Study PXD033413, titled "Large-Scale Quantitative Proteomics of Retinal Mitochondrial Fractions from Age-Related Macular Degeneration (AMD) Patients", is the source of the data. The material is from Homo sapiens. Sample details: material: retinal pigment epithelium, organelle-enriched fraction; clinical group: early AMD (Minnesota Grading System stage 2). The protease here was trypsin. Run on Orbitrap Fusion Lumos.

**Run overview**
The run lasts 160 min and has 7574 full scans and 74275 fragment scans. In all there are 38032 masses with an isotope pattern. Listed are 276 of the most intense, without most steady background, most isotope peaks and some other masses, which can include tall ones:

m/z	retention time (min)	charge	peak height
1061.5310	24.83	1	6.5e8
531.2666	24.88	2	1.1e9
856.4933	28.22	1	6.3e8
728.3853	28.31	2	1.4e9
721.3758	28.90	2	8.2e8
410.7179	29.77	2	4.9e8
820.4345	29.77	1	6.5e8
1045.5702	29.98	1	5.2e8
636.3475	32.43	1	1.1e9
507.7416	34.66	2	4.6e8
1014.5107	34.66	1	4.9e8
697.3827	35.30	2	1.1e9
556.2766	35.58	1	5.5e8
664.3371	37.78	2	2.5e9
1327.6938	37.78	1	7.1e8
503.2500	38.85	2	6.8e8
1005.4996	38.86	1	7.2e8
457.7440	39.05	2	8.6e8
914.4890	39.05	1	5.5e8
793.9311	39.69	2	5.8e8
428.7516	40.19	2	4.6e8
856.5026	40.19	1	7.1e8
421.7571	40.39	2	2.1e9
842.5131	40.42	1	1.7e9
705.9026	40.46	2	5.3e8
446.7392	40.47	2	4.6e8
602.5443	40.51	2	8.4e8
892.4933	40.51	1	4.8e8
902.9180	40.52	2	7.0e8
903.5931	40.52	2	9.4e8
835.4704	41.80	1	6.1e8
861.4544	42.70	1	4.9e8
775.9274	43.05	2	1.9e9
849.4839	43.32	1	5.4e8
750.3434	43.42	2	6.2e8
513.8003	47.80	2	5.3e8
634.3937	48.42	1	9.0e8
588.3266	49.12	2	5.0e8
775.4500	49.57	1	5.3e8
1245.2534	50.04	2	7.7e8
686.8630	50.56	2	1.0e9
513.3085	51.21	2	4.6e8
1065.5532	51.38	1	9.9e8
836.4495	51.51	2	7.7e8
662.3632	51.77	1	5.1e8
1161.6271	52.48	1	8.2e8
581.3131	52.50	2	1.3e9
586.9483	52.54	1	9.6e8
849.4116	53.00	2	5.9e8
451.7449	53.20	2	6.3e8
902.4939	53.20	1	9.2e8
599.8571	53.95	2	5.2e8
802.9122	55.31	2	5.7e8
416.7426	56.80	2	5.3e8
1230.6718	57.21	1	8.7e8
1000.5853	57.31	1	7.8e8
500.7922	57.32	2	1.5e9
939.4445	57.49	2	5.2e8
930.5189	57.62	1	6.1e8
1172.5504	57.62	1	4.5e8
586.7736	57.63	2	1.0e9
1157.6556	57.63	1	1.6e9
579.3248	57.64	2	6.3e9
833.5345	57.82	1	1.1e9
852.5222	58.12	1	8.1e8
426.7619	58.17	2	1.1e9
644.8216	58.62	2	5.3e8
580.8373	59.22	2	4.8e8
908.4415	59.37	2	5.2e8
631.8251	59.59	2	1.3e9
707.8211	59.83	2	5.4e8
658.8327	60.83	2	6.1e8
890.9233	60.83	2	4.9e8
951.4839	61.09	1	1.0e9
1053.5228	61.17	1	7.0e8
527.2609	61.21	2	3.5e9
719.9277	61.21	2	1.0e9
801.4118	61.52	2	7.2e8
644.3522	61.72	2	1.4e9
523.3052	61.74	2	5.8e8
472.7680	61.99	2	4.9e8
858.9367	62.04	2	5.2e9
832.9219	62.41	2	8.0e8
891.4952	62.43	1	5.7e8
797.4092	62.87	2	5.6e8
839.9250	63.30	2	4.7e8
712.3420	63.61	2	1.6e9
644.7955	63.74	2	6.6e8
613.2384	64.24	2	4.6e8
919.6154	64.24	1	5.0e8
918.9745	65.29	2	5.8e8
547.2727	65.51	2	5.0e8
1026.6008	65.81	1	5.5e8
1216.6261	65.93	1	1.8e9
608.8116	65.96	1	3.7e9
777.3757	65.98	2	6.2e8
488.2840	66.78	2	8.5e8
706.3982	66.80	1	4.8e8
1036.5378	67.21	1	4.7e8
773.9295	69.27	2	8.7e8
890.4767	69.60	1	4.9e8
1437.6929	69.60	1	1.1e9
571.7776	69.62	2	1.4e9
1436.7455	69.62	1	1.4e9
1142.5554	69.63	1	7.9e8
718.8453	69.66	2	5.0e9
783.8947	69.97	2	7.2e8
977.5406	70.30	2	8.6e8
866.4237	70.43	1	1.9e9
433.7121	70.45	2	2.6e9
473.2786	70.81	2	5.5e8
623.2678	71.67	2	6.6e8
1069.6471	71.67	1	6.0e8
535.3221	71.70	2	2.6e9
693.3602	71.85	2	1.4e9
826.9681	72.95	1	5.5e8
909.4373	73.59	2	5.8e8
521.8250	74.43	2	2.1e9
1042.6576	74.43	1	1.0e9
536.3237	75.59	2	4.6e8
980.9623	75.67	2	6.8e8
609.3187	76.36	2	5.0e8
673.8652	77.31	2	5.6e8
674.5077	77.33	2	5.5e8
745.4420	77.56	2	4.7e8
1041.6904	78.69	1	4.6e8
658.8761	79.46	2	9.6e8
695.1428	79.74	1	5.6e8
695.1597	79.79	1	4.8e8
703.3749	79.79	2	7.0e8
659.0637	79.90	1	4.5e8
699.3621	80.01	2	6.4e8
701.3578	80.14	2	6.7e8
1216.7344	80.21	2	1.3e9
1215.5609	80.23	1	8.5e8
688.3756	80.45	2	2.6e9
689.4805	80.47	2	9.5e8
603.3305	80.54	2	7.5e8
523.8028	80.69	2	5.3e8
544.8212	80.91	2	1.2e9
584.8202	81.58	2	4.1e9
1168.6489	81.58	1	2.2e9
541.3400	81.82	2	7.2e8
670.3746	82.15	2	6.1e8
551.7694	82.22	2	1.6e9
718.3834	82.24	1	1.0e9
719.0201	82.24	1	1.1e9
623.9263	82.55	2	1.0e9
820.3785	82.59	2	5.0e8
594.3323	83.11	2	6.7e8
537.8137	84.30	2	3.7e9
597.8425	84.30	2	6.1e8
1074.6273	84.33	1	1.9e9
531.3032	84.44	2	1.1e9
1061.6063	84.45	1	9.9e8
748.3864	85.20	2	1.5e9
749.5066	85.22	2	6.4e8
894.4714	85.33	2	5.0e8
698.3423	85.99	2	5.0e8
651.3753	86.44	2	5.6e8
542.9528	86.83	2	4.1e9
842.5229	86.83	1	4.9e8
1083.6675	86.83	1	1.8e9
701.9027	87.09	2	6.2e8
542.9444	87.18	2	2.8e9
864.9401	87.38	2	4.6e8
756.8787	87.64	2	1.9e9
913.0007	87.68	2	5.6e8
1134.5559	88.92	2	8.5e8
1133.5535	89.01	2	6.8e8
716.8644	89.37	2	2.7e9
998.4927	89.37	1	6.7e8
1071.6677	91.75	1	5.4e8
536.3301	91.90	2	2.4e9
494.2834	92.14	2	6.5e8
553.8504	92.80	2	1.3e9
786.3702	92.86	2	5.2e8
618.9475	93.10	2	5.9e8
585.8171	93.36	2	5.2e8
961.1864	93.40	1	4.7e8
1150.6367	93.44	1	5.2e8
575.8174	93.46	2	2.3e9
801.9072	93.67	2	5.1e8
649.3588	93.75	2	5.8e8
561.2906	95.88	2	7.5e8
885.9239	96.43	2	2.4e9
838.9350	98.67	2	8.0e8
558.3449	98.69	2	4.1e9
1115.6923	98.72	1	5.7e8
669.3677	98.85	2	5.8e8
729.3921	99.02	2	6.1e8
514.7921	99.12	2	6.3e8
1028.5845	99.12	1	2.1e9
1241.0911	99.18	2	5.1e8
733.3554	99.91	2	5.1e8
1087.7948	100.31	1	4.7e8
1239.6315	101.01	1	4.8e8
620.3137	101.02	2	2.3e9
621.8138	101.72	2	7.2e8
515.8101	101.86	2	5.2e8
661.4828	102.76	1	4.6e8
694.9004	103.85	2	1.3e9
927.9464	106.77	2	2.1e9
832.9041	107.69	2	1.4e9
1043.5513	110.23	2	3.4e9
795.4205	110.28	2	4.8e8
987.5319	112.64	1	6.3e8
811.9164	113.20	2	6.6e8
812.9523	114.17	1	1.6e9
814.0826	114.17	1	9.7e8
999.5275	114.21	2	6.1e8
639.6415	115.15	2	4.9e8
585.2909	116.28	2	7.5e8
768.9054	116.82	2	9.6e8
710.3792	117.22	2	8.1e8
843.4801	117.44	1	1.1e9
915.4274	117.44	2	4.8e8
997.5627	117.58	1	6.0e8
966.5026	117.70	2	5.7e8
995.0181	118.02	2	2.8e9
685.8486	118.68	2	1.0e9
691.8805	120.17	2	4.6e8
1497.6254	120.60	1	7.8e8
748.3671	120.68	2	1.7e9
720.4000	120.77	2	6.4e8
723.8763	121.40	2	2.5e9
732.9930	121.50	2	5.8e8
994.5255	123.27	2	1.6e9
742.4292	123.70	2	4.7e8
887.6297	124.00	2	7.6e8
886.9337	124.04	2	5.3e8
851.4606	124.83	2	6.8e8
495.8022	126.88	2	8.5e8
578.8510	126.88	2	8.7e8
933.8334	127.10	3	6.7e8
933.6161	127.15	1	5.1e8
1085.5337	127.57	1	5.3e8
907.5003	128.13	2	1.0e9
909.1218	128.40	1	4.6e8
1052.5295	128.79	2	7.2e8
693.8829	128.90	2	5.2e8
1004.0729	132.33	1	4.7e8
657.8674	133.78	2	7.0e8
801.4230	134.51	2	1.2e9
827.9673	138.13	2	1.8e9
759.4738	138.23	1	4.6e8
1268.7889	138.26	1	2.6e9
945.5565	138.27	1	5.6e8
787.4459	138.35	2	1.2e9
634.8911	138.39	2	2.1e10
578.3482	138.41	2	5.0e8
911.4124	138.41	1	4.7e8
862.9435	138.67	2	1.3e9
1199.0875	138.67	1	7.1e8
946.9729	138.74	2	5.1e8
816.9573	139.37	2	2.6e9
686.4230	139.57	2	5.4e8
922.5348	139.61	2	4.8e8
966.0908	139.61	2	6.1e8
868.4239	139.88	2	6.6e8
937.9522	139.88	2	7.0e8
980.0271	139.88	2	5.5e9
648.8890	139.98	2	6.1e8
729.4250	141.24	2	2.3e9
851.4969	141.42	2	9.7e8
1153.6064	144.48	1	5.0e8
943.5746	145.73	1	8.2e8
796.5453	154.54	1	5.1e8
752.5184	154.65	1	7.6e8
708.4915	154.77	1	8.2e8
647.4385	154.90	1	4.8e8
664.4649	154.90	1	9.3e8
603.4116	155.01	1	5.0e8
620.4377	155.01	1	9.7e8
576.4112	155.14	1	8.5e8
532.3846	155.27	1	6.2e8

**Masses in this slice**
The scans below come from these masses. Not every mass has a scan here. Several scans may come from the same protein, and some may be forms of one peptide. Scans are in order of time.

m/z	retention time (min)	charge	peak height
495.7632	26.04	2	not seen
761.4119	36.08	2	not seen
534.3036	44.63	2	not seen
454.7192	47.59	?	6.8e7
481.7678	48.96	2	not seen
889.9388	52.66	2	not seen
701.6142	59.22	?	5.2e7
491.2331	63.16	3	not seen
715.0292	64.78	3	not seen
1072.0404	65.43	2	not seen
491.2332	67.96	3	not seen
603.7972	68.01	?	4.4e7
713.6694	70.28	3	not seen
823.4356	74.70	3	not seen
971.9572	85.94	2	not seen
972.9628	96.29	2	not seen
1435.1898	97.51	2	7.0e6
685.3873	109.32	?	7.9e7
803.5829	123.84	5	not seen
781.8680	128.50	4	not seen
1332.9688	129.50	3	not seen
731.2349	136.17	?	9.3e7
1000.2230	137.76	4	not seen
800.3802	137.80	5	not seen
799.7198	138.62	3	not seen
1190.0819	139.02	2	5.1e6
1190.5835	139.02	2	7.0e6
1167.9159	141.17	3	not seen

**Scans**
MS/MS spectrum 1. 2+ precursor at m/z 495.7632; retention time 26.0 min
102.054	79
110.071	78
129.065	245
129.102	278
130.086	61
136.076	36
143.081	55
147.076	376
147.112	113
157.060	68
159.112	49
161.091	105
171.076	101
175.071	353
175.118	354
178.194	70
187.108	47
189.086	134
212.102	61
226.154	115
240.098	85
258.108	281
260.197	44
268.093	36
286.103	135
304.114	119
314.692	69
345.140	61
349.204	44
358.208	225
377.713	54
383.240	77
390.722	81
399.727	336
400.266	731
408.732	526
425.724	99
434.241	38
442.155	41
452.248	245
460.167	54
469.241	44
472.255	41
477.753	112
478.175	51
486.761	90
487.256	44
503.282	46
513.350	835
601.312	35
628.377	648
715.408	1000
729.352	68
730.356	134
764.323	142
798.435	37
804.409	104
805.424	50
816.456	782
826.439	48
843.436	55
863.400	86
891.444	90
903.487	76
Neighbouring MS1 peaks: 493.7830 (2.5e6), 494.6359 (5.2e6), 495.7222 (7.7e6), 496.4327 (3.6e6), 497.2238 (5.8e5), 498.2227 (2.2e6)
Suggested sequence: SSTSDLPKR (0.99)
Annotated peaks: y6 = 715.41, y4 = 513.35, y7 = 816.46, y3 = 400.27, y5 = 628.38, y7^2+ = 408.73, a2 = 147.08, y1 = 175.12, b2 = 175.07, y7-18^2+ = 399.73, b3-18 = 258.11, y8^2+ = 452.25, y6^2+ = 358.21, internal TSD-18 = 286.10, internal ST = 189.09, internal TSD = 304.11, internal PK = 226.15, internal ST-28 = 161.09, internal ST-18 = 171.08, prec-18^2+ = 486.76, y3-17 = 383.24, y8 = 903.49, y5^2+ = 314.69, b2-18 = 157.06, b4-18 = 345.14, b5-18 = 460.17, b5 = 478.18, y6-18^2+ = 349.20, prec-17^2+ = 487.26

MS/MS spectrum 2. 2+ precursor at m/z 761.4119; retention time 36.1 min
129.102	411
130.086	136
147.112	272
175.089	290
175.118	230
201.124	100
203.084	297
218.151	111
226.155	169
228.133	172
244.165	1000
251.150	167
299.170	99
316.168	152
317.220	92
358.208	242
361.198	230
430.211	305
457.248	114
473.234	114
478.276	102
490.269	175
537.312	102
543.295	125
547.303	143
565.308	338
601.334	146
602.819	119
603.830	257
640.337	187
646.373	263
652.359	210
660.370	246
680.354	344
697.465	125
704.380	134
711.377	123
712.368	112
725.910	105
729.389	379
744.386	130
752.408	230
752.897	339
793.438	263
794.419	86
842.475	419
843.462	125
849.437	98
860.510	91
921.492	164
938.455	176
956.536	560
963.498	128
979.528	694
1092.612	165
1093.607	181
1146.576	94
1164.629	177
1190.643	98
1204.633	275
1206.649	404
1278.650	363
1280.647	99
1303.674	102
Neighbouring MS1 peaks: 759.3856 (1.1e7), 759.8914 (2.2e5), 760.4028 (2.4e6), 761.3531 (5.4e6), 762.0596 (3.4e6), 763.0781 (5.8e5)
Suggested sequence: AMINLHIQKDNPK (0.99)
Annotated peaks: y2 = 244.17, y8 = 979.53, y7 = 842.48, y1-18 = 129.10, y10 = 1206.65, y6 = 729.39, b11 = 1278.65, b6 = 680.35, prec-17^2+ = 752.90, b4 = 430.21, b2 = 203.08, a2 = 175.09, y1 = 147.11, b7 = 793.44, y10^2+ = 603.83, y11^2+ = 660.37, y3 = 358.21, prec-18^2+ = 752.41, a6 = 652.36, y9 isotope = 1093.61, y8^2+ = 490.27, internal IN = 228.13, y2-18 = 226.16, internal LH = 251.15, y9 = 1092.61, b8 = 921.49, b3 = 316.17, y5 = 601.33, y1-17 = 130.09, b5 = 543.30, y6-18 = 711.38, y4 = 473.23, y6-17 = 712.37, internal INLH = 478.28

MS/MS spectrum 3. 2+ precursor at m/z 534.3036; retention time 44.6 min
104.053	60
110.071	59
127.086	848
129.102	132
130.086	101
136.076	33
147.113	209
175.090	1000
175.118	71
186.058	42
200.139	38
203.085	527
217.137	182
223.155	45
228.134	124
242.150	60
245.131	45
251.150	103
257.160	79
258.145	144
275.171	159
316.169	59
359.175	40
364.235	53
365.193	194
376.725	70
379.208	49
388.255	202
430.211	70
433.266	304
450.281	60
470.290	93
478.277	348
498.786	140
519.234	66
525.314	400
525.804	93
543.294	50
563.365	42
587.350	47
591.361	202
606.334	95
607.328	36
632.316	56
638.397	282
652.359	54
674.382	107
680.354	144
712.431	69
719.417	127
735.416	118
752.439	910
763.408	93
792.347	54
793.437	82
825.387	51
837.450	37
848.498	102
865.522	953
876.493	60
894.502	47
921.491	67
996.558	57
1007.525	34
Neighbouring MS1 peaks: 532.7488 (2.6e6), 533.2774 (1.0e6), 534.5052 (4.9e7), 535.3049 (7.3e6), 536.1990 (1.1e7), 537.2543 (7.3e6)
Relative to scan 2, the neutral mass is about 454.22 Da lighter. The peaks in common include scan 2's b2, b3, b4, b5, b6, b7, b8 and y1. Moved by the same mass: scan 2's y6 to 275.17 (y2 here), y7 to 388.26 (y3 here), y8 to 525.31 (y4 here), y9 to 638.40 (y5 here), y10 to 752.44 (y6 here).
Suggested sequence: AMINLHIQK (0.99)
Annotated peaks: a2 = 175.09, y7 = 865.52, y6 = 752.44, b2 = 203.09, y4 = 525.31, internal INLH = 478.28, y7^2+ = 433.27, y5 = 638.40, y1 = 147.11, y3 = 388.26, internal NLH = 365.19, internal MI-28 = 217.14, y2 = 275.17, y2-17 = 258.15, b6 = 680.35, y8^2+ = 498.79, y1-18 = 129.10, internal IN = 228.13, y6-17 = 735.42, internal LH = 251.15, y7-17 = 848.50, y1-17 = 130.09, b7 = 793.44, y2-18 = 257.16, y6^2+ = 376.73, b4 = 430.21, b8 = 921.49, M immonium = 104.05, internal IQ = 242.15, b3 = 316.17, H immonium = 110.07, y8 = 996.56, a6 = 652.36, internal LHI = 364.24, b5 = 543.29, internal HIQ = 379.21, internal MI = 245.13, internal LH-28 = 223.16, internal MIN = 359.18, internal IN-28 = 200.14

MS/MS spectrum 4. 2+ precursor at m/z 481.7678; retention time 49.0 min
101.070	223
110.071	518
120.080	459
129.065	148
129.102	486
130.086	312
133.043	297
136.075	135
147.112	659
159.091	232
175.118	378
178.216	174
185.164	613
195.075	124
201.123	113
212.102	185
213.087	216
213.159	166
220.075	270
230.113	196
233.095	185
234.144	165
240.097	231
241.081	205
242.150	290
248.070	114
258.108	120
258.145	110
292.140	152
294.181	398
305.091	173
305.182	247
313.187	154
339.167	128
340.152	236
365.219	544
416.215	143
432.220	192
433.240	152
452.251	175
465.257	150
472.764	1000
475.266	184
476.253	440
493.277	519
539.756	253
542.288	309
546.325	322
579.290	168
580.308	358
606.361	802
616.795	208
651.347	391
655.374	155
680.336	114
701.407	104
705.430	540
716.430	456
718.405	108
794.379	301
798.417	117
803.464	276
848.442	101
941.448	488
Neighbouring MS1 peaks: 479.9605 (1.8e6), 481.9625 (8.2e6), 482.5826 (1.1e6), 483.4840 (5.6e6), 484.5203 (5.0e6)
Suggested sequence: QEVLQAFK (0.99)
Annotated peaks: prec-18^2+ = 472.76, y5 = 606.36, y1 = 147.11, internal VL-28 = 185.16, y3 = 365.22, y6 = 705.43, y4 = 493.28, y1-18 = 129.10, F immonium = 120.08, y4-17 = 476.25, y2 = 294.18, b6-18 = 651.35, b5-18 = 580.31, y1-17 = 130.09, internal LQ = 242.15, b3-17 = 340.15, b2-18 = 240.10, a1 = 101.07, b2-17 = 241.08, a2 = 230.11, y4-18 = 475.27, b4-18 = 452.25, internal VL = 213.16, internal LQA = 313.19, b3-18 = 339.17, b2 = 258.11, b7-18 = 798.42

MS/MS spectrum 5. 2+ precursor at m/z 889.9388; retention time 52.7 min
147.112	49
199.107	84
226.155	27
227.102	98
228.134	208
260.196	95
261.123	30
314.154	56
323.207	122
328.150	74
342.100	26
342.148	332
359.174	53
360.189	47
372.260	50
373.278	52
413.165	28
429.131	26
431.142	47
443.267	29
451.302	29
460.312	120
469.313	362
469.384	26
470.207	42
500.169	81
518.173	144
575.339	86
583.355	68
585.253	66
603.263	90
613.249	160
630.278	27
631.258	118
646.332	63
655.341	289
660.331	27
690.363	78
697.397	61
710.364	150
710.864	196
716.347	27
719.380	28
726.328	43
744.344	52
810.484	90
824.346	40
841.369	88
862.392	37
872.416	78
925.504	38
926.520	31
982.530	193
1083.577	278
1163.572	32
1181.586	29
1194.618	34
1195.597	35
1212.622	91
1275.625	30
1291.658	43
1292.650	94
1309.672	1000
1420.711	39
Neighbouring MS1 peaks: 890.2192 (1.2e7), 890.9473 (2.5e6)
Suggested sequence: C(pyrocam)VVQPETGDLNNPPKK (0.70); something else (0.30)
Annotated peaks: y12 = 1309.67, y4 = 469.31, b3 = 342.15, y12^2+ = 655.34, y10 = 1083.58, internal VQ = 228.13, y13-18^2+ isotope = 710.86, y9 = 982.53, y13-18^2+ = 710.36, internal PPK = 323.21, internal PE = 227.10, y12-17 = 1292.65, y11 = 1212.62, y7 = 810.48, internal PE-28 = 199.11, internal PET = 328.15, y5 = 583.36, y12-18^2+ = 646.33, y6 = 697.40, a3 = 314.15, y3 = 372.26, y1 = 147.11, y12-18 = 1291.66, b4 = 470.21, y13-17 = 1420.71, y8 = 925.50, y11-17 = 1195.60, y11-18 = 1194.62, y4-18 = 451.30, internal PK = 226.16

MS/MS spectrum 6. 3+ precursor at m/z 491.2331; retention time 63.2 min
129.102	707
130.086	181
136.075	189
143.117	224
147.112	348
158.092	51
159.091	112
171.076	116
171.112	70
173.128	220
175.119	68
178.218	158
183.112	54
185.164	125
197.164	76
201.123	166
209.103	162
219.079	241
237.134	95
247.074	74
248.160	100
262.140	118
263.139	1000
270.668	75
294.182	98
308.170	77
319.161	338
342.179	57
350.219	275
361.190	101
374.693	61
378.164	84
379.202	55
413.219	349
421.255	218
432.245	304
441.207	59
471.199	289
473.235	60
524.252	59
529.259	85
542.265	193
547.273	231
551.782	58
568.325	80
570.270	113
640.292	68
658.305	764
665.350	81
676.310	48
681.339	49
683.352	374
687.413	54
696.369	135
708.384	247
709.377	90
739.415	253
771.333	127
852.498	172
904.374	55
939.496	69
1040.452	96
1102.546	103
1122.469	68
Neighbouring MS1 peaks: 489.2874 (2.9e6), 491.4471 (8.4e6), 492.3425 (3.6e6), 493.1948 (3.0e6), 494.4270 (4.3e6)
Suggested sequence: unidentified

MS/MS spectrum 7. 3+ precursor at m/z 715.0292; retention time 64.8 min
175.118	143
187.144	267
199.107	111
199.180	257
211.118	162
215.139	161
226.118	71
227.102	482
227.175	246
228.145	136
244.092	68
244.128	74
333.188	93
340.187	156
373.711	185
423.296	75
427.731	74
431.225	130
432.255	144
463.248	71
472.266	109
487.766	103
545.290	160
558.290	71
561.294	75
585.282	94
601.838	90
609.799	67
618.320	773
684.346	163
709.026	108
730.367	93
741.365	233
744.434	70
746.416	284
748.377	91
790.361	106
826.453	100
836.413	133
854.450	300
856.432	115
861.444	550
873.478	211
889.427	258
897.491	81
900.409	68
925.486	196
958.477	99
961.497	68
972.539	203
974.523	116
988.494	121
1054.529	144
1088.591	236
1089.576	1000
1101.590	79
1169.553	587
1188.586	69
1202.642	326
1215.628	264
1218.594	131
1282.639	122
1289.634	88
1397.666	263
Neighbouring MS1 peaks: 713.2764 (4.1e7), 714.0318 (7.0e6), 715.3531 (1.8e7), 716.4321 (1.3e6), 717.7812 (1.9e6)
Suggested sequence: ARPFPDGLAEDIDKGEVSAR (0.99)
Annotated peaks: y6 = 618.32, b11 = 1169.55, y8 = 861.44, b8 = 854.45, y7 = 746.42, b13 = 1397.67, b7 = 741.37, b9 = 925.49, y7^2+ = 373.71, b6 = 684.35, b2-17 = 211.12, y4 = 432.26, b10 = 1054.53, y1 = 175.12, b2 = 228.15, y16^2+ = 836.41, y11 = 1218.59, y8^2+ = 431.23, b12 = 1282.64, y9 = 974.52, b4 = 472.27, prec-18^3+ = 709.03, y9^2+ = 487.77, a8 = 826.45, y18^2+ = 958.48, b11^2+ = 585.28, y3 = 333.19, y14^2+ = 730.37, y12 = 1289.63, a9 = 897.49, y5 = 561.29, internal DK = 244.13, b8^2+ = 427.73, b9^2+ = 463.25, y11^2+ = 609.80

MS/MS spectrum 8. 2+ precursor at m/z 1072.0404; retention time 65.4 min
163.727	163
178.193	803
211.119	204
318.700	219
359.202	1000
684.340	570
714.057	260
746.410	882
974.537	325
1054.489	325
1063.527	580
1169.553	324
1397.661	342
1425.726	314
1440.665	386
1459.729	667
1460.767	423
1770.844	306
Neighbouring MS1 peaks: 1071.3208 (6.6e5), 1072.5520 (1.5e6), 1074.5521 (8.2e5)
Same neutral mass as scan 7, in a different charge state. Recurring here: scan 7's b6, b11, b13 and y7.
Suggested sequence: ARPFPDGLAEDIDKGEVSAR (0.60); something else (0.40)
Annotated peaks: y7 = 746.41, y14 = 1459.73, prec-17^2+ = 1063.53, b6 = 684.34, b13 = 1397.66, b11 = 1169.55, b2-17 = 211.12

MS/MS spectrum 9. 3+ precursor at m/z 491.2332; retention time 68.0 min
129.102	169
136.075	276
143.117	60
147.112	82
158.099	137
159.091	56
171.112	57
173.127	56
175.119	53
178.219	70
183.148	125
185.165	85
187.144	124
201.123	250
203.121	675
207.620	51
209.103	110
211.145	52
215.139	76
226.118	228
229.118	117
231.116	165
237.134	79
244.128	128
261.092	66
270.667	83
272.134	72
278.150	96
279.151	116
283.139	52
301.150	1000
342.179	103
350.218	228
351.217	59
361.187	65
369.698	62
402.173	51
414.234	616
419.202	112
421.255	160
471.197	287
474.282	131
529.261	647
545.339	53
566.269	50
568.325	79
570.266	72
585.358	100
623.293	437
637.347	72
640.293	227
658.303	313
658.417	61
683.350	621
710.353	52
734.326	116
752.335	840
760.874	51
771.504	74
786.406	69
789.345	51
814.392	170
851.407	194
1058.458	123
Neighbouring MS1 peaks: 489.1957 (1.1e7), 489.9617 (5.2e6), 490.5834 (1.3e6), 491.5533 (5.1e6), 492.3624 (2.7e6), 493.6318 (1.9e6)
Suggested sequence: IVHAFDMEDLGD(-h2o)K (0.90)
Annotated peaks: y3 = 301.15, y5 = 529.26, b6 = 683.35, y4 = 414.23, y6 = 658.30, internal HAFD = 471.20, internal DL-28 = 201.12, y2-18 = 226.12, b3 = 350.22, y6-18 = 640.29, b7 = 814.39, y1-18 = 129.10, b4 = 421.26, y2 = 244.13, b9 = 1058.46, internal DL = 229.12, internal HA = 209.10, b6^2+ = 342.18, a2 = 185.17, y1 = 147.11, internal VH = 237.13, b5 = 568.33, internal ME = 261.09, internal LG-28 = 143.12, internal LG = 171.11, y3-18 = 283.14, y4^2+ = 207.62, y7 = 789.35

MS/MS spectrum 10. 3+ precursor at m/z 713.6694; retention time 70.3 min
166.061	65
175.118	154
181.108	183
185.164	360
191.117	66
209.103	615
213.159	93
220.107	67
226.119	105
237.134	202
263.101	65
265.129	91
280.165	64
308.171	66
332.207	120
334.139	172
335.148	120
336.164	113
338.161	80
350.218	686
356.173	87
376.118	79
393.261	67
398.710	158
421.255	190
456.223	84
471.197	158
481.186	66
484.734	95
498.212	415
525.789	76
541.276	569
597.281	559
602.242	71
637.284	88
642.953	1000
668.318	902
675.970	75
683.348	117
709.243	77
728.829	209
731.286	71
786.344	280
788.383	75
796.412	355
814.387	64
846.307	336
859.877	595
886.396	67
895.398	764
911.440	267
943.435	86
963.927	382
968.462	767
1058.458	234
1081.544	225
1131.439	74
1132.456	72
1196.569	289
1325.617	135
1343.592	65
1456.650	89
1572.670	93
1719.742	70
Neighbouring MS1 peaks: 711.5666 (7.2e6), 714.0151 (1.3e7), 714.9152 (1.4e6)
Relative to scan 9, the neutral mass is about 667.31 Da heavier. The peaks in common include that scan's b3, b4, b6, b7 and b9. Moved by the same mass, divided by the ion's charge: scan 9's y2 to 911.44 (y7 here), y3 to 968.46 (y8 here), y4 to 1081.54 (y9 here), y4^2+ to 541.28 (y9^2+ here), y5 to 1196.57 (y10 here).
Suggested sequence: IVHAFDMEDLGDKAVYC(cam)R (0.99)
Annotated peaks: y16^3+ = 642.95, y5 = 668.32, y8 = 968.46, y15^2+ = 895.40, b3 = 350.22, internal HA = 209.10, y14^2+ = 859.88, y9^2+ = 541.28, y4 = 597.28, y3 = 498.21, y16^2+ = 963.93, a2 = 185.16, y6 = 796.41, y10 = 1196.57, y13^2+ = 786.34, y7 = 911.44, b9 = 1058.46, y9 = 1081.54, y12^2+ = 728.83, internal VH = 237.13, b4 = 421.26, internal HA-28 = 181.11, internal AFD = 334.14, y6^2+ = 398.71, internal HAFD = 471.20, y1 = 175.12, y11 = 1325.62, b3-18 = 332.21, y2 = 335.15, b6 = 683.35, y8^2+ = 484.73, b2 = 213.16, y12 = 1456.65, internal HAF = 356.17, b8 = 943.44, y7^2+ = 456.22, internal DME = 376.12, a4 = 393.26, y15-18^2+ = 886.40, internal VHA = 308.17, y3-17 = 481.19, b12 = 1343.59, internal FD = 263.10, b7 = 814.39

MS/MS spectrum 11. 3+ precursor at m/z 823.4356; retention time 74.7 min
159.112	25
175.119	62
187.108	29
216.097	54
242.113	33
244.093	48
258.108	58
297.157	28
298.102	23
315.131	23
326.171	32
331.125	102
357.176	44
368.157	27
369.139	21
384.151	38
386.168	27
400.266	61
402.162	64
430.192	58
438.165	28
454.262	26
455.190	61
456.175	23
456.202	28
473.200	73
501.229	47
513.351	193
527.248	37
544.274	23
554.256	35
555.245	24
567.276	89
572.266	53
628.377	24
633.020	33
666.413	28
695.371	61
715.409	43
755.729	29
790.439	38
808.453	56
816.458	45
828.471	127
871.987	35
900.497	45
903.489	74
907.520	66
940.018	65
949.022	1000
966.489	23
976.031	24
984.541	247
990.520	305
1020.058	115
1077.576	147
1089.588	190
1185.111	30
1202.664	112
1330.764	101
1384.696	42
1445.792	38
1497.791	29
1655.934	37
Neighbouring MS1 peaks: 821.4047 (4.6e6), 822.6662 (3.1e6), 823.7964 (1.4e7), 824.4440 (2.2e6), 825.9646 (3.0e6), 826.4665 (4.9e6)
Compared with scan 1, the neutral mass is about 1477.77 Da heavier. Recurring here: that scan's y1, y3, y4, y5, y6, y7 and y8.
Suggested sequence: VSQDAAPGSPLDKLVSSTSDLPKR (0.99)
Annotated peaks: y18^2+ = 949.02, y9 = 990.52, y19^2+ = 984.54, y4 = 513.35, y10 = 1089.59, y21^2+ = 1077.58, y15^2+ = 828.47, y20^2+ = 1020.06, y11 = 1202.66, internal SQD = 331.13, y12 = 1330.76, internal PGSPLD = 567.28, y8 = 903.49, y18-18^2+ = 940.02, internal SQDA = 402.16, y1 = 175.12, y3 = 400.27, internal DAA = 258.11, b4 = 430.19, internal SQ = 216.10, b6 = 572.27, internal QD = 244.09, b5 = 501.23, y17^2+ = 900.50, y7 = 816.46, y6 = 715.41, y13 = 1445.79, y15 = 1655.93, y16^2+ = 871.99, b6-18 = 554.26, internal PGS = 242.11, internal PLD = 326.17, y23^2+ = 1185.11, b2 = 187.11, internal PLDKLV = 666.41, b3-18 = 297.16, internal QDAA = 386.17, internal PLDK = 454.26, a2 = 159.11, y5 = 628.38, b6-17 = 555.25, y19-17^2+ = 976.03, internal QDA = 315.13, a6 = 544.27

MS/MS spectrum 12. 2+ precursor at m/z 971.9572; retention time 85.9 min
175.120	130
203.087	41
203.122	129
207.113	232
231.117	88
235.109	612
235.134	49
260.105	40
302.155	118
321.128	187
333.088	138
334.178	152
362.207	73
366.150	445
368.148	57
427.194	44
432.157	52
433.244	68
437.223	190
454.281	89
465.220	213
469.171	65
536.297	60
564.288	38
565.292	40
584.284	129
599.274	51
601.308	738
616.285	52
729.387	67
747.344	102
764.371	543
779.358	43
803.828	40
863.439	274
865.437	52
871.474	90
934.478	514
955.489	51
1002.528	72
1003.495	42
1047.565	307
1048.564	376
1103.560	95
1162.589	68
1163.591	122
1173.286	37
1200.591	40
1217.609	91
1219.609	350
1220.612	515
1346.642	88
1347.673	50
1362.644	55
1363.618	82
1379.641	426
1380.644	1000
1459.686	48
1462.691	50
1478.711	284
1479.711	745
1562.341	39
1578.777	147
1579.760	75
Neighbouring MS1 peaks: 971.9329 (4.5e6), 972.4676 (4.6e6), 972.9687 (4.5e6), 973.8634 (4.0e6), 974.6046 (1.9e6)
Suggested sequence: YAMVVC(cam)GDIAVYPSGNAR (0.99)
Annotated peaks: y6 = 601.31, b2 = 235.11, y7 = 764.37, y12 isotope = 1220.61, y9 = 934.48, b3 = 366.15, y13 = 1379.64, y10 isotope = 1048.56, y12 = 1219.61, y10 = 1047.57, y14 = 1478.71, y8 = 863.44, a2 = 207.11, b4 = 465.22, a4 = 437.22, internal AVY = 334.18, internal C(cam)GD = 333.09, y1 = 175.12, internal MV-28 = 203.12, y6-17 = 584.28, internal AMV = 302.16, y7-17 = 747.34, internal MV = 231.12, y11 = 1162.59, internal VC(cam)GD = 432.16, internal PSGNA = 427.19, internal AM = 203.09, internal VC(cam) = 260.11, b5 = 564.29

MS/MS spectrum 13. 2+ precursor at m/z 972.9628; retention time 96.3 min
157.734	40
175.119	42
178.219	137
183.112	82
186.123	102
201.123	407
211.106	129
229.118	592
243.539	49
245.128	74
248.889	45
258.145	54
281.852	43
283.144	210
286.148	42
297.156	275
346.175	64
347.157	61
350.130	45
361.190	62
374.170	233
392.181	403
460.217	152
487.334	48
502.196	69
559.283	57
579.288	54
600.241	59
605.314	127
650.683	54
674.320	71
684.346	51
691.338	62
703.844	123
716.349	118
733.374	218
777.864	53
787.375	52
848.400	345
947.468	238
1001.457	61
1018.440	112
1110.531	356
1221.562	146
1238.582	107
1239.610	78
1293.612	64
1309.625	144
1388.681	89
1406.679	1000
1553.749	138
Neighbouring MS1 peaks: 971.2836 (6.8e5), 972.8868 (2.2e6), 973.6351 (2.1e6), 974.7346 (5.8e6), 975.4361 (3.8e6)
Suggested sequence: EVYFPAQYVDQTDLEK (0.99)
Annotated peaks: y12 = 1406.68, b2 = 229.12, a2 = 201.12, b3 = 392.18, y9 = 1110.53, y7 = 848.40, internal PAQ = 297.16, y8 = 947.47, b3-18 = 374.17, y6 = 733.37, internal PAQY = 460.22, y10-17 = 1221.56, y11 = 1309.63, y13 = 1553.75, b2-18 = 211.11, y5 = 605.31, y12^2+ = 703.84, y6-17 = 716.35, y10 = 1238.58, y12-18 = 1388.68, internal FP = 245.13, internal PAQYV = 559.28, y2-18 = 258.15

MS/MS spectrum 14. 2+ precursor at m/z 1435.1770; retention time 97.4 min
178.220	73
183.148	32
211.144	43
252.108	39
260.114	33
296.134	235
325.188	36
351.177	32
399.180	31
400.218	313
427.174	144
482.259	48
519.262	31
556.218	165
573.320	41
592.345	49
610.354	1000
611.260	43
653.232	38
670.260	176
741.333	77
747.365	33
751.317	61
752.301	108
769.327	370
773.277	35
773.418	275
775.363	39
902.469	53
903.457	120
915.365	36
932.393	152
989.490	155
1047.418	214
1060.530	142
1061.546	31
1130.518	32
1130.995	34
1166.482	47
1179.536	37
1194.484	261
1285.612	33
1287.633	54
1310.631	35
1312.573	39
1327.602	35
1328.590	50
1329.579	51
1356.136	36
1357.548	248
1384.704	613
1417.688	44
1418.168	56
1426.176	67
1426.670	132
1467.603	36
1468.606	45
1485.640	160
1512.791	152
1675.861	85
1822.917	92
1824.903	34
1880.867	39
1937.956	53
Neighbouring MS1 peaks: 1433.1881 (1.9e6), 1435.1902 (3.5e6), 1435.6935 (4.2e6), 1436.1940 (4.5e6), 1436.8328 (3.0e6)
Suggested sequence: GTHMENVYDFYKPNLASEYPIVD(-h2o)GK (0.85); something else (0.15)
Annotated peaks: y6 = 610.35, y13 = 1384.70, b7 = 769.33, y4 = 400.22, y7 = 773.42, b10 = 1194.48, b11 = 1357.55, b3 = 296.13, b9 = 1047.42, b6 = 670.26, b5 = 556.22, b12 = 1485.64, y9 = 989.49, b8 = 932.39, y14 = 1512.79, b4 = 427.17, y10 = 1060.53, prec-17^2+ = 1426.67, y16-17^2+ = 903.46, b7-17 = 752.30, y16 = 1822.92, y15 = 1675.86, a7 = 741.33, prec-18^2+ = 1426.18, b7-18 = 751.32, y8 = 902.47, y17 = 1937.96, y6-18 = 592.35, b12-17 = 1468.61, internal PI = 211.14, b16 = 1880.87, b6-17 = 653.23, y23^2+ = 1356.14, internal PNL = 325.19, b8-17 = 915.37, internal PI-28 = 183.15, a4 = 399.18

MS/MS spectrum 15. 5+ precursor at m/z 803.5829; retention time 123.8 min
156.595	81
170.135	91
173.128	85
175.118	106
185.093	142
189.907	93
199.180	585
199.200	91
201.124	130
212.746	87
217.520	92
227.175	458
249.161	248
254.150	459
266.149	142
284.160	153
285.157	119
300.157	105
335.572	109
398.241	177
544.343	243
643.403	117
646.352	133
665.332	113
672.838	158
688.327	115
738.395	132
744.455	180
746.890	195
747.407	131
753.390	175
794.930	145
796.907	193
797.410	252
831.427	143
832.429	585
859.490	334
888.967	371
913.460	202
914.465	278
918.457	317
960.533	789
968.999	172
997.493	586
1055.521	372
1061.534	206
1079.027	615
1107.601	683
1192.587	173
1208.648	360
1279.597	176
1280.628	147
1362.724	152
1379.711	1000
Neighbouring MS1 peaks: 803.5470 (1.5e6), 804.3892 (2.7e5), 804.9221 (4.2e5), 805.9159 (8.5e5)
Suggested sequence: ASLYLSTHNGNM(ox)YTSSLYGC(cam)LASLLSHHSAQELAGSR as its M+1 isotope (0.85); something else (0.15)
Annotated peaks: y20^2+ = 1079.03, y19^2+ = 997.49, y16^2+ = 832.43, b3-18 = 254.15, y10 = 1055.52, y17^2+ = 888.97, y9 = 918.46, y15^2+ isotope = 797.41, y15^2+ = 796.91, y12 = 1279.60, y14^2+ = 753.39, y11 = 1192.59, y8 = 831.43, y13-17^2+ = 688.33, y19^3+ = 665.33, y1 = 175.12

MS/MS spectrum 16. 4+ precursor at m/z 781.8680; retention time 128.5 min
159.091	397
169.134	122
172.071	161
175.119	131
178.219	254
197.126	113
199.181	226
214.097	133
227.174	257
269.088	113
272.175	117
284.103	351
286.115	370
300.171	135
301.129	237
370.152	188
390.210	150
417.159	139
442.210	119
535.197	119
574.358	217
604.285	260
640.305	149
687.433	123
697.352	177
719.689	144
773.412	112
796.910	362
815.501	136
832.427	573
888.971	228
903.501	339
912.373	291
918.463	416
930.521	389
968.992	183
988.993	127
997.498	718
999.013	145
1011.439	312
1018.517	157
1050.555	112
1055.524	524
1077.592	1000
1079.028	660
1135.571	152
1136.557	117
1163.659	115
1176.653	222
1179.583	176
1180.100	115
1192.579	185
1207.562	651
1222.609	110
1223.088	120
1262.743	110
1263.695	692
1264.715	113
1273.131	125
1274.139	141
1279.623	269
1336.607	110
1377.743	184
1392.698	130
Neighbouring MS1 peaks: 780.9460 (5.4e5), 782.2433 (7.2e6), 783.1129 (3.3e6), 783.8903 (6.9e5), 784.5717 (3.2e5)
Suggested sequence: NGNMYTSSLYGC(cam)LASLLSHHSAQELAGSR (0.99)
Annotated peaks: y19^2+ = 997.50, y20^2+ = 1079.03, y16^2+ = 832.43, y10 = 1055.52, y9 = 918.46, b3 = 286.12, y15^2+ = 796.91, y12 = 1279.62, y17^2+ = 888.97, y11 = 1192.58, y18^2+ = 968.99, b2 = 172.07, y21^2+ = 1135.57, y4 = 390.21, y12^2+ = 640.31, y20^3+ = 719.69, b4 = 417.16, y1 = 175.12, y13 = 1392.70, y19-17^2+ = 988.99, y24^2+ = 1273.13, b3-17 = 269.09, y23^2+ = 1222.61

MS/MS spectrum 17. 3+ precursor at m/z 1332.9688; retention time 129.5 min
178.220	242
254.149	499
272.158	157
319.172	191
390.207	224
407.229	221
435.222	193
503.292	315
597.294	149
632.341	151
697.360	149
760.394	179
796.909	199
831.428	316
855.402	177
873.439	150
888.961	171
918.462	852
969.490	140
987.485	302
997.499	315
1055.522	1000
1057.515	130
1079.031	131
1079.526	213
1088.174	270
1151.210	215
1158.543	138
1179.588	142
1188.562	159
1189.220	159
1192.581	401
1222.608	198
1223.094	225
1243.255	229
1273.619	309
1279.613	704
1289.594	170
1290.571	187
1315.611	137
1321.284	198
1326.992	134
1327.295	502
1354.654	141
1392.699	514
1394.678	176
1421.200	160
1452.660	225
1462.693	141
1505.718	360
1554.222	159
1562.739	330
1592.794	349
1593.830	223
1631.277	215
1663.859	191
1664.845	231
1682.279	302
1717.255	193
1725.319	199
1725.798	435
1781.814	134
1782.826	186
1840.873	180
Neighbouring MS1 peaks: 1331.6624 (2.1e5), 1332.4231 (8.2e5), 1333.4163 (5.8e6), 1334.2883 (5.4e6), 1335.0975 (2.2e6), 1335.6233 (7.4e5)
Compared with scan 16, this peptide measures about 872.44 Da heavier. Shared peaks include that scan's y11, y12, y13, y15^2+, y17^2+, y19^2+, y20^2+ and y23^2+. Shifted by that mass: scan 16's b3 to 1158.54 (b11 here), b4 to 1289.59 (b12 here).
Suggested sequence: ASLYLSTHNGNMYTSSLYGC(cam)LASLLSHHSAQELAGSR (0.99)
Annotated peaks: y10 = 1055.52, y9 = 918.46, y12 = 1279.61, y13 = 1392.70, prec-17^3+ = 1327.30, b3-18 = 254.15, y11 = 1192.58, y28^2+ = 1505.72, y15 = 1592.79, y29^2+ = 1562.74, y8 = 831.43, y5 = 503.29, y19^2+ = 997.50, b9 = 987.49, b13 = 1452.66, y4 = 390.21, a4 = 407.23, y30^2+ = 1631.28, y20^2+ isotope = 1079.53, y15^2+ = 796.91, y32^2+ = 1725.32, y23^2+ = 1222.61, b4 = 435.22, y16 = 1663.86, y3 = 319.17, b17 = 1840.87, y7 = 760.39, b26-17^2+ = 1394.68, y17^2+ = 888.96, b12 = 1289.59, y29-17^2+ = 1554.22, b3 = 272.16, y6 = 632.34, b8 = 873.44, y25^2+ = 1354.65, b27-18^2+ = 1462.69, b9-18 = 969.49, b11 = 1158.54, prec-18^3+ = 1326.99, y33^2+ = 1781.81, y20^2+ = 1079.03

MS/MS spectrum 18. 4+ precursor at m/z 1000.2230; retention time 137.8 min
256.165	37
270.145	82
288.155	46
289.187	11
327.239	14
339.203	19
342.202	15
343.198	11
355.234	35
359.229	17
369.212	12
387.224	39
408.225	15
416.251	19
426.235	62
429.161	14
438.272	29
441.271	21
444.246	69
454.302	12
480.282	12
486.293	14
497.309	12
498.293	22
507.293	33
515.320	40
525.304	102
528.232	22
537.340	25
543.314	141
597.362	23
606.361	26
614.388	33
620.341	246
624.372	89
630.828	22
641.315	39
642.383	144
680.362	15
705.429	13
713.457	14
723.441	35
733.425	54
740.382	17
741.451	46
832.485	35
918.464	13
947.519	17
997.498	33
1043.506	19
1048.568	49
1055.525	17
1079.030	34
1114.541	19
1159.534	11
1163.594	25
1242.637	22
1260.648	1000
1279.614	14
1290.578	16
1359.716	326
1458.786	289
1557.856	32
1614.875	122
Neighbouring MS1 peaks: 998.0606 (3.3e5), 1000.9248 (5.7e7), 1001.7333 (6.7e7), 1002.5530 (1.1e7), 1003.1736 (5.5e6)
Suggested sequence: ASLYLSTHN(deam)GNMYTSSLYGC(cam)LASLLSHHSAQELAGSR (0.40); ASLYLSTHNGN(deam)MYTSSLYGC(cam)LASLLSHHSAQELAGSR (0.10); something else (0.50)
Annotated peaks, assuming the first: y20^2+ = 1079.03, y19^2+ = 997.50, y10 = 1055.53, b12 = 1290.58, y12 = 1279.61, y9 = 918.46, b11 = 1159.53

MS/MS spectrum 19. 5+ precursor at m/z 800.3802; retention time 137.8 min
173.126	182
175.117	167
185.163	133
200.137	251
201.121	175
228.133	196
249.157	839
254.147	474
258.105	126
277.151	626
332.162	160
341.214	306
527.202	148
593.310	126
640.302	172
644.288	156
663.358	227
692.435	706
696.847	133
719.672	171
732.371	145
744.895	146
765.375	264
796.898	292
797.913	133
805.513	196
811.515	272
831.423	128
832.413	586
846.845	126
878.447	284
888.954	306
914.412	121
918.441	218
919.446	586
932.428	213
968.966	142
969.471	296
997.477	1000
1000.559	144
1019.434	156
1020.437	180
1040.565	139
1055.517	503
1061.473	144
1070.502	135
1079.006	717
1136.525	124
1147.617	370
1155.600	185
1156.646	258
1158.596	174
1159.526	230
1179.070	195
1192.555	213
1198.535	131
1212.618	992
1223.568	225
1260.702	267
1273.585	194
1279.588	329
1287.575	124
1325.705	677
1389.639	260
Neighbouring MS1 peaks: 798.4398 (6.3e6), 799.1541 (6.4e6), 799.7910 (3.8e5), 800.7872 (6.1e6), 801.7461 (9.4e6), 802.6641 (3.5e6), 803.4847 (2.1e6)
Against scan 17, the neutral mass is about 0.98 Da heavier. Recurring here: scan 17's y8, y9, y10, y11, y12, y15^2+, y17^2+ and y19^2+. Moved by the same mass: scan 17's b11 to 1159.53.
Suggested sequence: ASLYLSTHN(deam)GNMYTSSLYGC(cam)LASLLSHHSAQELAGSR (0.65); ASLYLSTHNGN(deam)MYTSSLYGC(cam)LASLLSHHSAQELAGSR (0.15); something else (0.20)
Annotated peaks, assuming the first: y19^2+ = 997.48, y20^2+ = 1079.01, y16^2+ = 832.41, y10 = 1055.52, b3-18 = 254.15, y12 = 1279.59, y17^2+ = 888.95, y18^2+ isotope = 969.47, y15^2+ = 796.90, b11 = 1159.53, y9 = 918.44, y11 = 1192.56, y22^2+ = 1179.07, y12^2+ = 640.30, y20^3+ = 719.67, y1 = 175.12, y18^2+ = 968.97, y20-17^2+ = 1070.50, y13^2+ = 696.85, y8 = 831.42

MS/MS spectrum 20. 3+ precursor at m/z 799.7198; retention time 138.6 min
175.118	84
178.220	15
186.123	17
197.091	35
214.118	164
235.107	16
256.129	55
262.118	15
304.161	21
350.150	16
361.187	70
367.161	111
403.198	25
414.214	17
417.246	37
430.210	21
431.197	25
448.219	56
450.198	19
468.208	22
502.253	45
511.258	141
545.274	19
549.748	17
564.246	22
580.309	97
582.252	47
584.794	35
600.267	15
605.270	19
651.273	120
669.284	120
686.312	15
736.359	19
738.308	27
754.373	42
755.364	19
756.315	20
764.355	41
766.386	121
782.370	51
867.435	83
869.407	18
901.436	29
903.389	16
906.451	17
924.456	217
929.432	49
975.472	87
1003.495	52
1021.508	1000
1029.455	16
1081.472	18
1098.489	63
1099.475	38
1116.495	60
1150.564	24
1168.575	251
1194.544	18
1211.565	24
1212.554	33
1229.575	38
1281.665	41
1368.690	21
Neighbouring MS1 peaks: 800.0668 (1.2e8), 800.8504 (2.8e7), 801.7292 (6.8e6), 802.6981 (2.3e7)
Suggested sequence: VNFSPPGDTNSLFPGTWYLER (0.99)
Annotated peaks: y8 = 1021.51, y9 = 1168.58, y7 = 924.46, b2 = 214.12, y8^2+ = 511.26, y5 = 766.39, internal PPGD = 367.16, y4 = 580.31, y17^2+ = 975.47, y1 = 175.12, y6 = 867.44, b3 = 361.19, b11-18 = 1098.49, b11 = 1116.50, b4 = 448.22, internal PGT = 256.13, y8-18 = 1003.50, internal PPGDTN = 582.25, y8-18^2+ = 502.25, y10 = 1281.67, b11-17 = 1099.48, b12 = 1229.58, y3 = 417.25, y9^2+ = 584.79, b2-17 = 197.09, b12-17 = 1212.55, b4-17 = 431.20, internal FPGT = 403.20, y9-18 = 1150.56, b12-18 = 1211.57, internal PPGDT = 468.21, b4-18 = 430.21, y11 = 1368.69, y2 = 304.16, b5 = 545.27, internal PGTWY = 605.27, y15-18^2+ = 869.41, a2 = 186.12, y7-18 = 906.45, internal WY = 350.15, internal FS = 235.11, b10 = 1029.46, internal NF = 262.12

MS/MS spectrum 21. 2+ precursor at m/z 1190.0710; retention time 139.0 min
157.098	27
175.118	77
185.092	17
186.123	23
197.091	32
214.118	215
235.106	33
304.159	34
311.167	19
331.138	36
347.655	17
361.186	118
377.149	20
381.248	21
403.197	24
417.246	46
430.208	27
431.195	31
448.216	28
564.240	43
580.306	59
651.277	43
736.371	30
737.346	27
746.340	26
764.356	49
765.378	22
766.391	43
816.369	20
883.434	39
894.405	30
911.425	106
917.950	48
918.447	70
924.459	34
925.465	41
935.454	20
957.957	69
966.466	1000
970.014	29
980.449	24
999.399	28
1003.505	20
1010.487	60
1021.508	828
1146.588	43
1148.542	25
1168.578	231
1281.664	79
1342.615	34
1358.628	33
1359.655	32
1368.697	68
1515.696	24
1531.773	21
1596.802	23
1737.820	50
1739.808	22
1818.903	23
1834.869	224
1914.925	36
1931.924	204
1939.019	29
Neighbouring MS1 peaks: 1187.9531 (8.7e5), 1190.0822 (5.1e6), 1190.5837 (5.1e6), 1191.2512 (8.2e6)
Against scan 20, the neutral mass is about 18.01 Da lighter. The peaks in common include that scan's y3, y4, y5, y7, y8, y9, y10 and y11. Shifted by that mass, divided by the ion's charge: that scan's y17^2+ to 966.47.
Suggested sequence: VNFSPPGD(-h2o)TNSLFPGTWYLER (0.60); VNFSPPGDT(-h2o)NSLFPGTWYLER (0.25); something else (0.15)
Annotated peaks, assuming the first: y17^2+ = 966.47, y8 = 1021.51, y9 = 1168.58, y16 = 1834.87, b2 = 214.12, y17 = 1931.92, b3 = 361.19, y10 = 1281.66, y1 = 175.12, y16^2+ isotope = 918.45, y17-17^2+ = 957.96, y11 = 1368.70, y4 = 580.31, y15 = 1737.82, y16^2+ = 917.95, y3 = 417.25, y5 = 766.39, internal PPGD(-h2o)TN = 564.24, y7 = 924.46, y2 = 304.16, internal FS = 235.11, b13 = 1358.63, b2-17 = 197.09, b4-17 = 431.20, b4 = 448.22, internal SP-28 = 157.10, b4-18 = 430.21, internal FPGT = 403.20, a2 = 186.12, y8-18 = 1003.51, internal SP = 185.09

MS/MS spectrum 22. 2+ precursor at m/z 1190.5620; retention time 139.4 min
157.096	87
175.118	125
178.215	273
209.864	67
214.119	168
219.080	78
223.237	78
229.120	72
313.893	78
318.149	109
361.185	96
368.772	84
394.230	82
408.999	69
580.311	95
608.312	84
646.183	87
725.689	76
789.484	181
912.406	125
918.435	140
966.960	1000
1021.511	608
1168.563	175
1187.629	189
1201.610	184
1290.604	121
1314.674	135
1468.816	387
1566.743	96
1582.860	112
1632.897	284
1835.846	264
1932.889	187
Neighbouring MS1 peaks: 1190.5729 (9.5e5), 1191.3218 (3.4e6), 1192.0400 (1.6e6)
Suggested sequence: VNFSPPGDTN(-nh3)SLFPGTWYLER (0.35); something else (0.65)
Annotated peaks: y17^2+ = 966.96, y8 = 1021.51, y16 = 1835.85, y17 = 1932.89, y9 = 1168.56, b2 = 214.12, y16^2+ = 918.44, y1 = 175.12, y13 = 1566.74, b3 = 361.19, y4 = 580.31

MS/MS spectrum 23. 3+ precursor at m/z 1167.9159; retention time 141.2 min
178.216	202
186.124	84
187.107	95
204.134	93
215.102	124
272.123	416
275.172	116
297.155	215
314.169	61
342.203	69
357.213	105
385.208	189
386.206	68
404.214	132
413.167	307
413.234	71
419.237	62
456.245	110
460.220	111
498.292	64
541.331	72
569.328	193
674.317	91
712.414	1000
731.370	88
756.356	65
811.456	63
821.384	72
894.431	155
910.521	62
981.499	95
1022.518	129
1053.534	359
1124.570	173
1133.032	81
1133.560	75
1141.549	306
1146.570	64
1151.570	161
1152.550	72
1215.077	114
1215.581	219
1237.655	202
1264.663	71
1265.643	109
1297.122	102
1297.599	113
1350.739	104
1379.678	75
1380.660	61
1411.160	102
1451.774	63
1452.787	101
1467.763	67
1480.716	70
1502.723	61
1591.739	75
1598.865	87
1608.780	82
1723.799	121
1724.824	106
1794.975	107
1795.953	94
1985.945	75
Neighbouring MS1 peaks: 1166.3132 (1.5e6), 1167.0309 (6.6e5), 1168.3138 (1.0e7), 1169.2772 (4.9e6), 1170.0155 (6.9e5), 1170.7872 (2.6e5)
Suggested sequence: DVGILALEVYFPAQYVDQTDLEKYNNVEAGK (0.99)
Annotated peaks: b3 = 272.12, y20^2+ = 1141.55, y21^2+ isotope = 1215.58, b6 = 569.33, b4 = 385.21, y10 = 1151.57, y8 = 894.43, y4 = 404.21, y9 = 1022.52, b2 = 215.10, y15 = 1723.80, y3 = 275.17, y21^2+ = 1215.08, internal PAQY = 460.22, a4 = 357.21, a2 = 187.11, y2 = 204.13, internal PAQYVD = 674.32, y7 = 731.37, y2-18 = 186.12, y14 = 1608.78, y20-17^2+ = 1133.03, y17 = 1985.95, y12 = 1379.68, y10-18 = 1133.56, a6 = 541.33, y11 = 1264.66, y13 = 1480.72, internal LEV = 342.20, y4-18 = 386.21, b5 = 498.29, b8 = 811.46, b9 = 910.52, internal ALE = 314.17, y26^2+ = 1502.72
Probable second peptide in the scan: GAPAEDPVFTILAPEDPPVPFR, charge 2, m/z 1168.10; its peaks: b4 = 297.16, y3 = 419.24, y6 = 712.41, y9 = 1053.53, y10 = 1124.57, y11 = 1237.66, y12 = 1350.74, y14 = 1598.87, y16 = 1794.98

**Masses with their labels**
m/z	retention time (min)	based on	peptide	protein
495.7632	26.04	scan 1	SSTSDLPKR	HMGCS2
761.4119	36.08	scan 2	AMINLHIQKDNPK	CISD1
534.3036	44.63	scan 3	AMINLHIQK	CISD1
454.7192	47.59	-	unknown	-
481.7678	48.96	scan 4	QEVLQAFK	ITPR1
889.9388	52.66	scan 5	C(pyrocam)VVQPETGDLNNPPKK (uncertain)	ITPR1, if the peptide is right
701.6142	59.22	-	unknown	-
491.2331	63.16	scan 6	unknown	-
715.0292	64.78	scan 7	ARPFPDGLAEDIDKGEVSAR	EEF2
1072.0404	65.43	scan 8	ARPFPDGLAEDIDKGEVSAR (uncertain)	EEF2, if the peptide is right
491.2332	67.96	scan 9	IVHAFDMEDLGD(-h2o)K	CISD1
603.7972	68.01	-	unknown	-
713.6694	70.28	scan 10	IVHAFDMEDLGDKAVYC(cam)R	CISD1
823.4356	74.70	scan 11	VSQDAAPGSPLDKLVSSTSDLPKR	HMGCS2
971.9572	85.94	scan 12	YAMVVC(cam)GDIAVYPSGNAR	HMGCS2
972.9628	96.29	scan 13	EVYFPAQYVDQTDLEK	HMGCS2
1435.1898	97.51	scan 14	GTHMENVYDFYKPNLASEYPIVD(-h2o)GK	HMGCS2
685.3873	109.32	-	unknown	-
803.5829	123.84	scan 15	ASLYLSTHNGNM(ox)YTSSLYGC(cam)LASLLSHHSAQELAGSR as its M+1 isotope	HMGCS2
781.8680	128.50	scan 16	NGNMYTSSLYGC(cam)LASLLSHHSAQELAGSR	HMGCS2
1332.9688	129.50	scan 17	ASLYLSTHNGNMYTSSLYGC(cam)LASLLSHHSAQELAGSR	HMGCS2
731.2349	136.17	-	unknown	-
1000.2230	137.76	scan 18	ASLYLSTHN(deam)GNMYTSSLYGC(cam)LASLLSHHSAQELAGSR (only a guess)	HMGCS2, if the peptide is right
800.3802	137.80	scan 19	ASLYLSTHN(deam)GNMYTSSLYGC(cam)LASLLSHHSAQELAGSR (uncertain)	HMGCS2, if the peptide is right
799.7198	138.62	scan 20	VNFSPPGDTNSLFPGTWYLER	HMGCS2
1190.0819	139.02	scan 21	VNFSPPGD(-h2o)TNSLFPGTWYLER (site uncertain)	HMGCS2
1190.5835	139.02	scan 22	VNFSPPGDTN(-nh3)SLFPGTWYLER (only a guess)	HMGCS2, if the peptide is right
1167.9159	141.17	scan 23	DVGILALEVYFPAQYVDQTDLEKYNNVEAGK	HMGCS2

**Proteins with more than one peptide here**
- Scans 1, 11, 12, 13, 14, 15, 16, 17, 20, 21 and 23: 9 peptides of Hydroxymethylglutaryl-CoA synthase, mitochondrial (HMGCS2, P54868). These scans cover residues 53-83, 189-206, 232-256, 370-406, 425-448 and 474-494 of its 508 residues. Scans 18, 19 and 22 may belong here too.
- Scans 2, 3, 9 and 10: 4 peptides of CDGSH iron-sulfur domain-containing protein 1 (CISD1, Q9NZ45). These scans cover residues 43-73 of its 108 residues.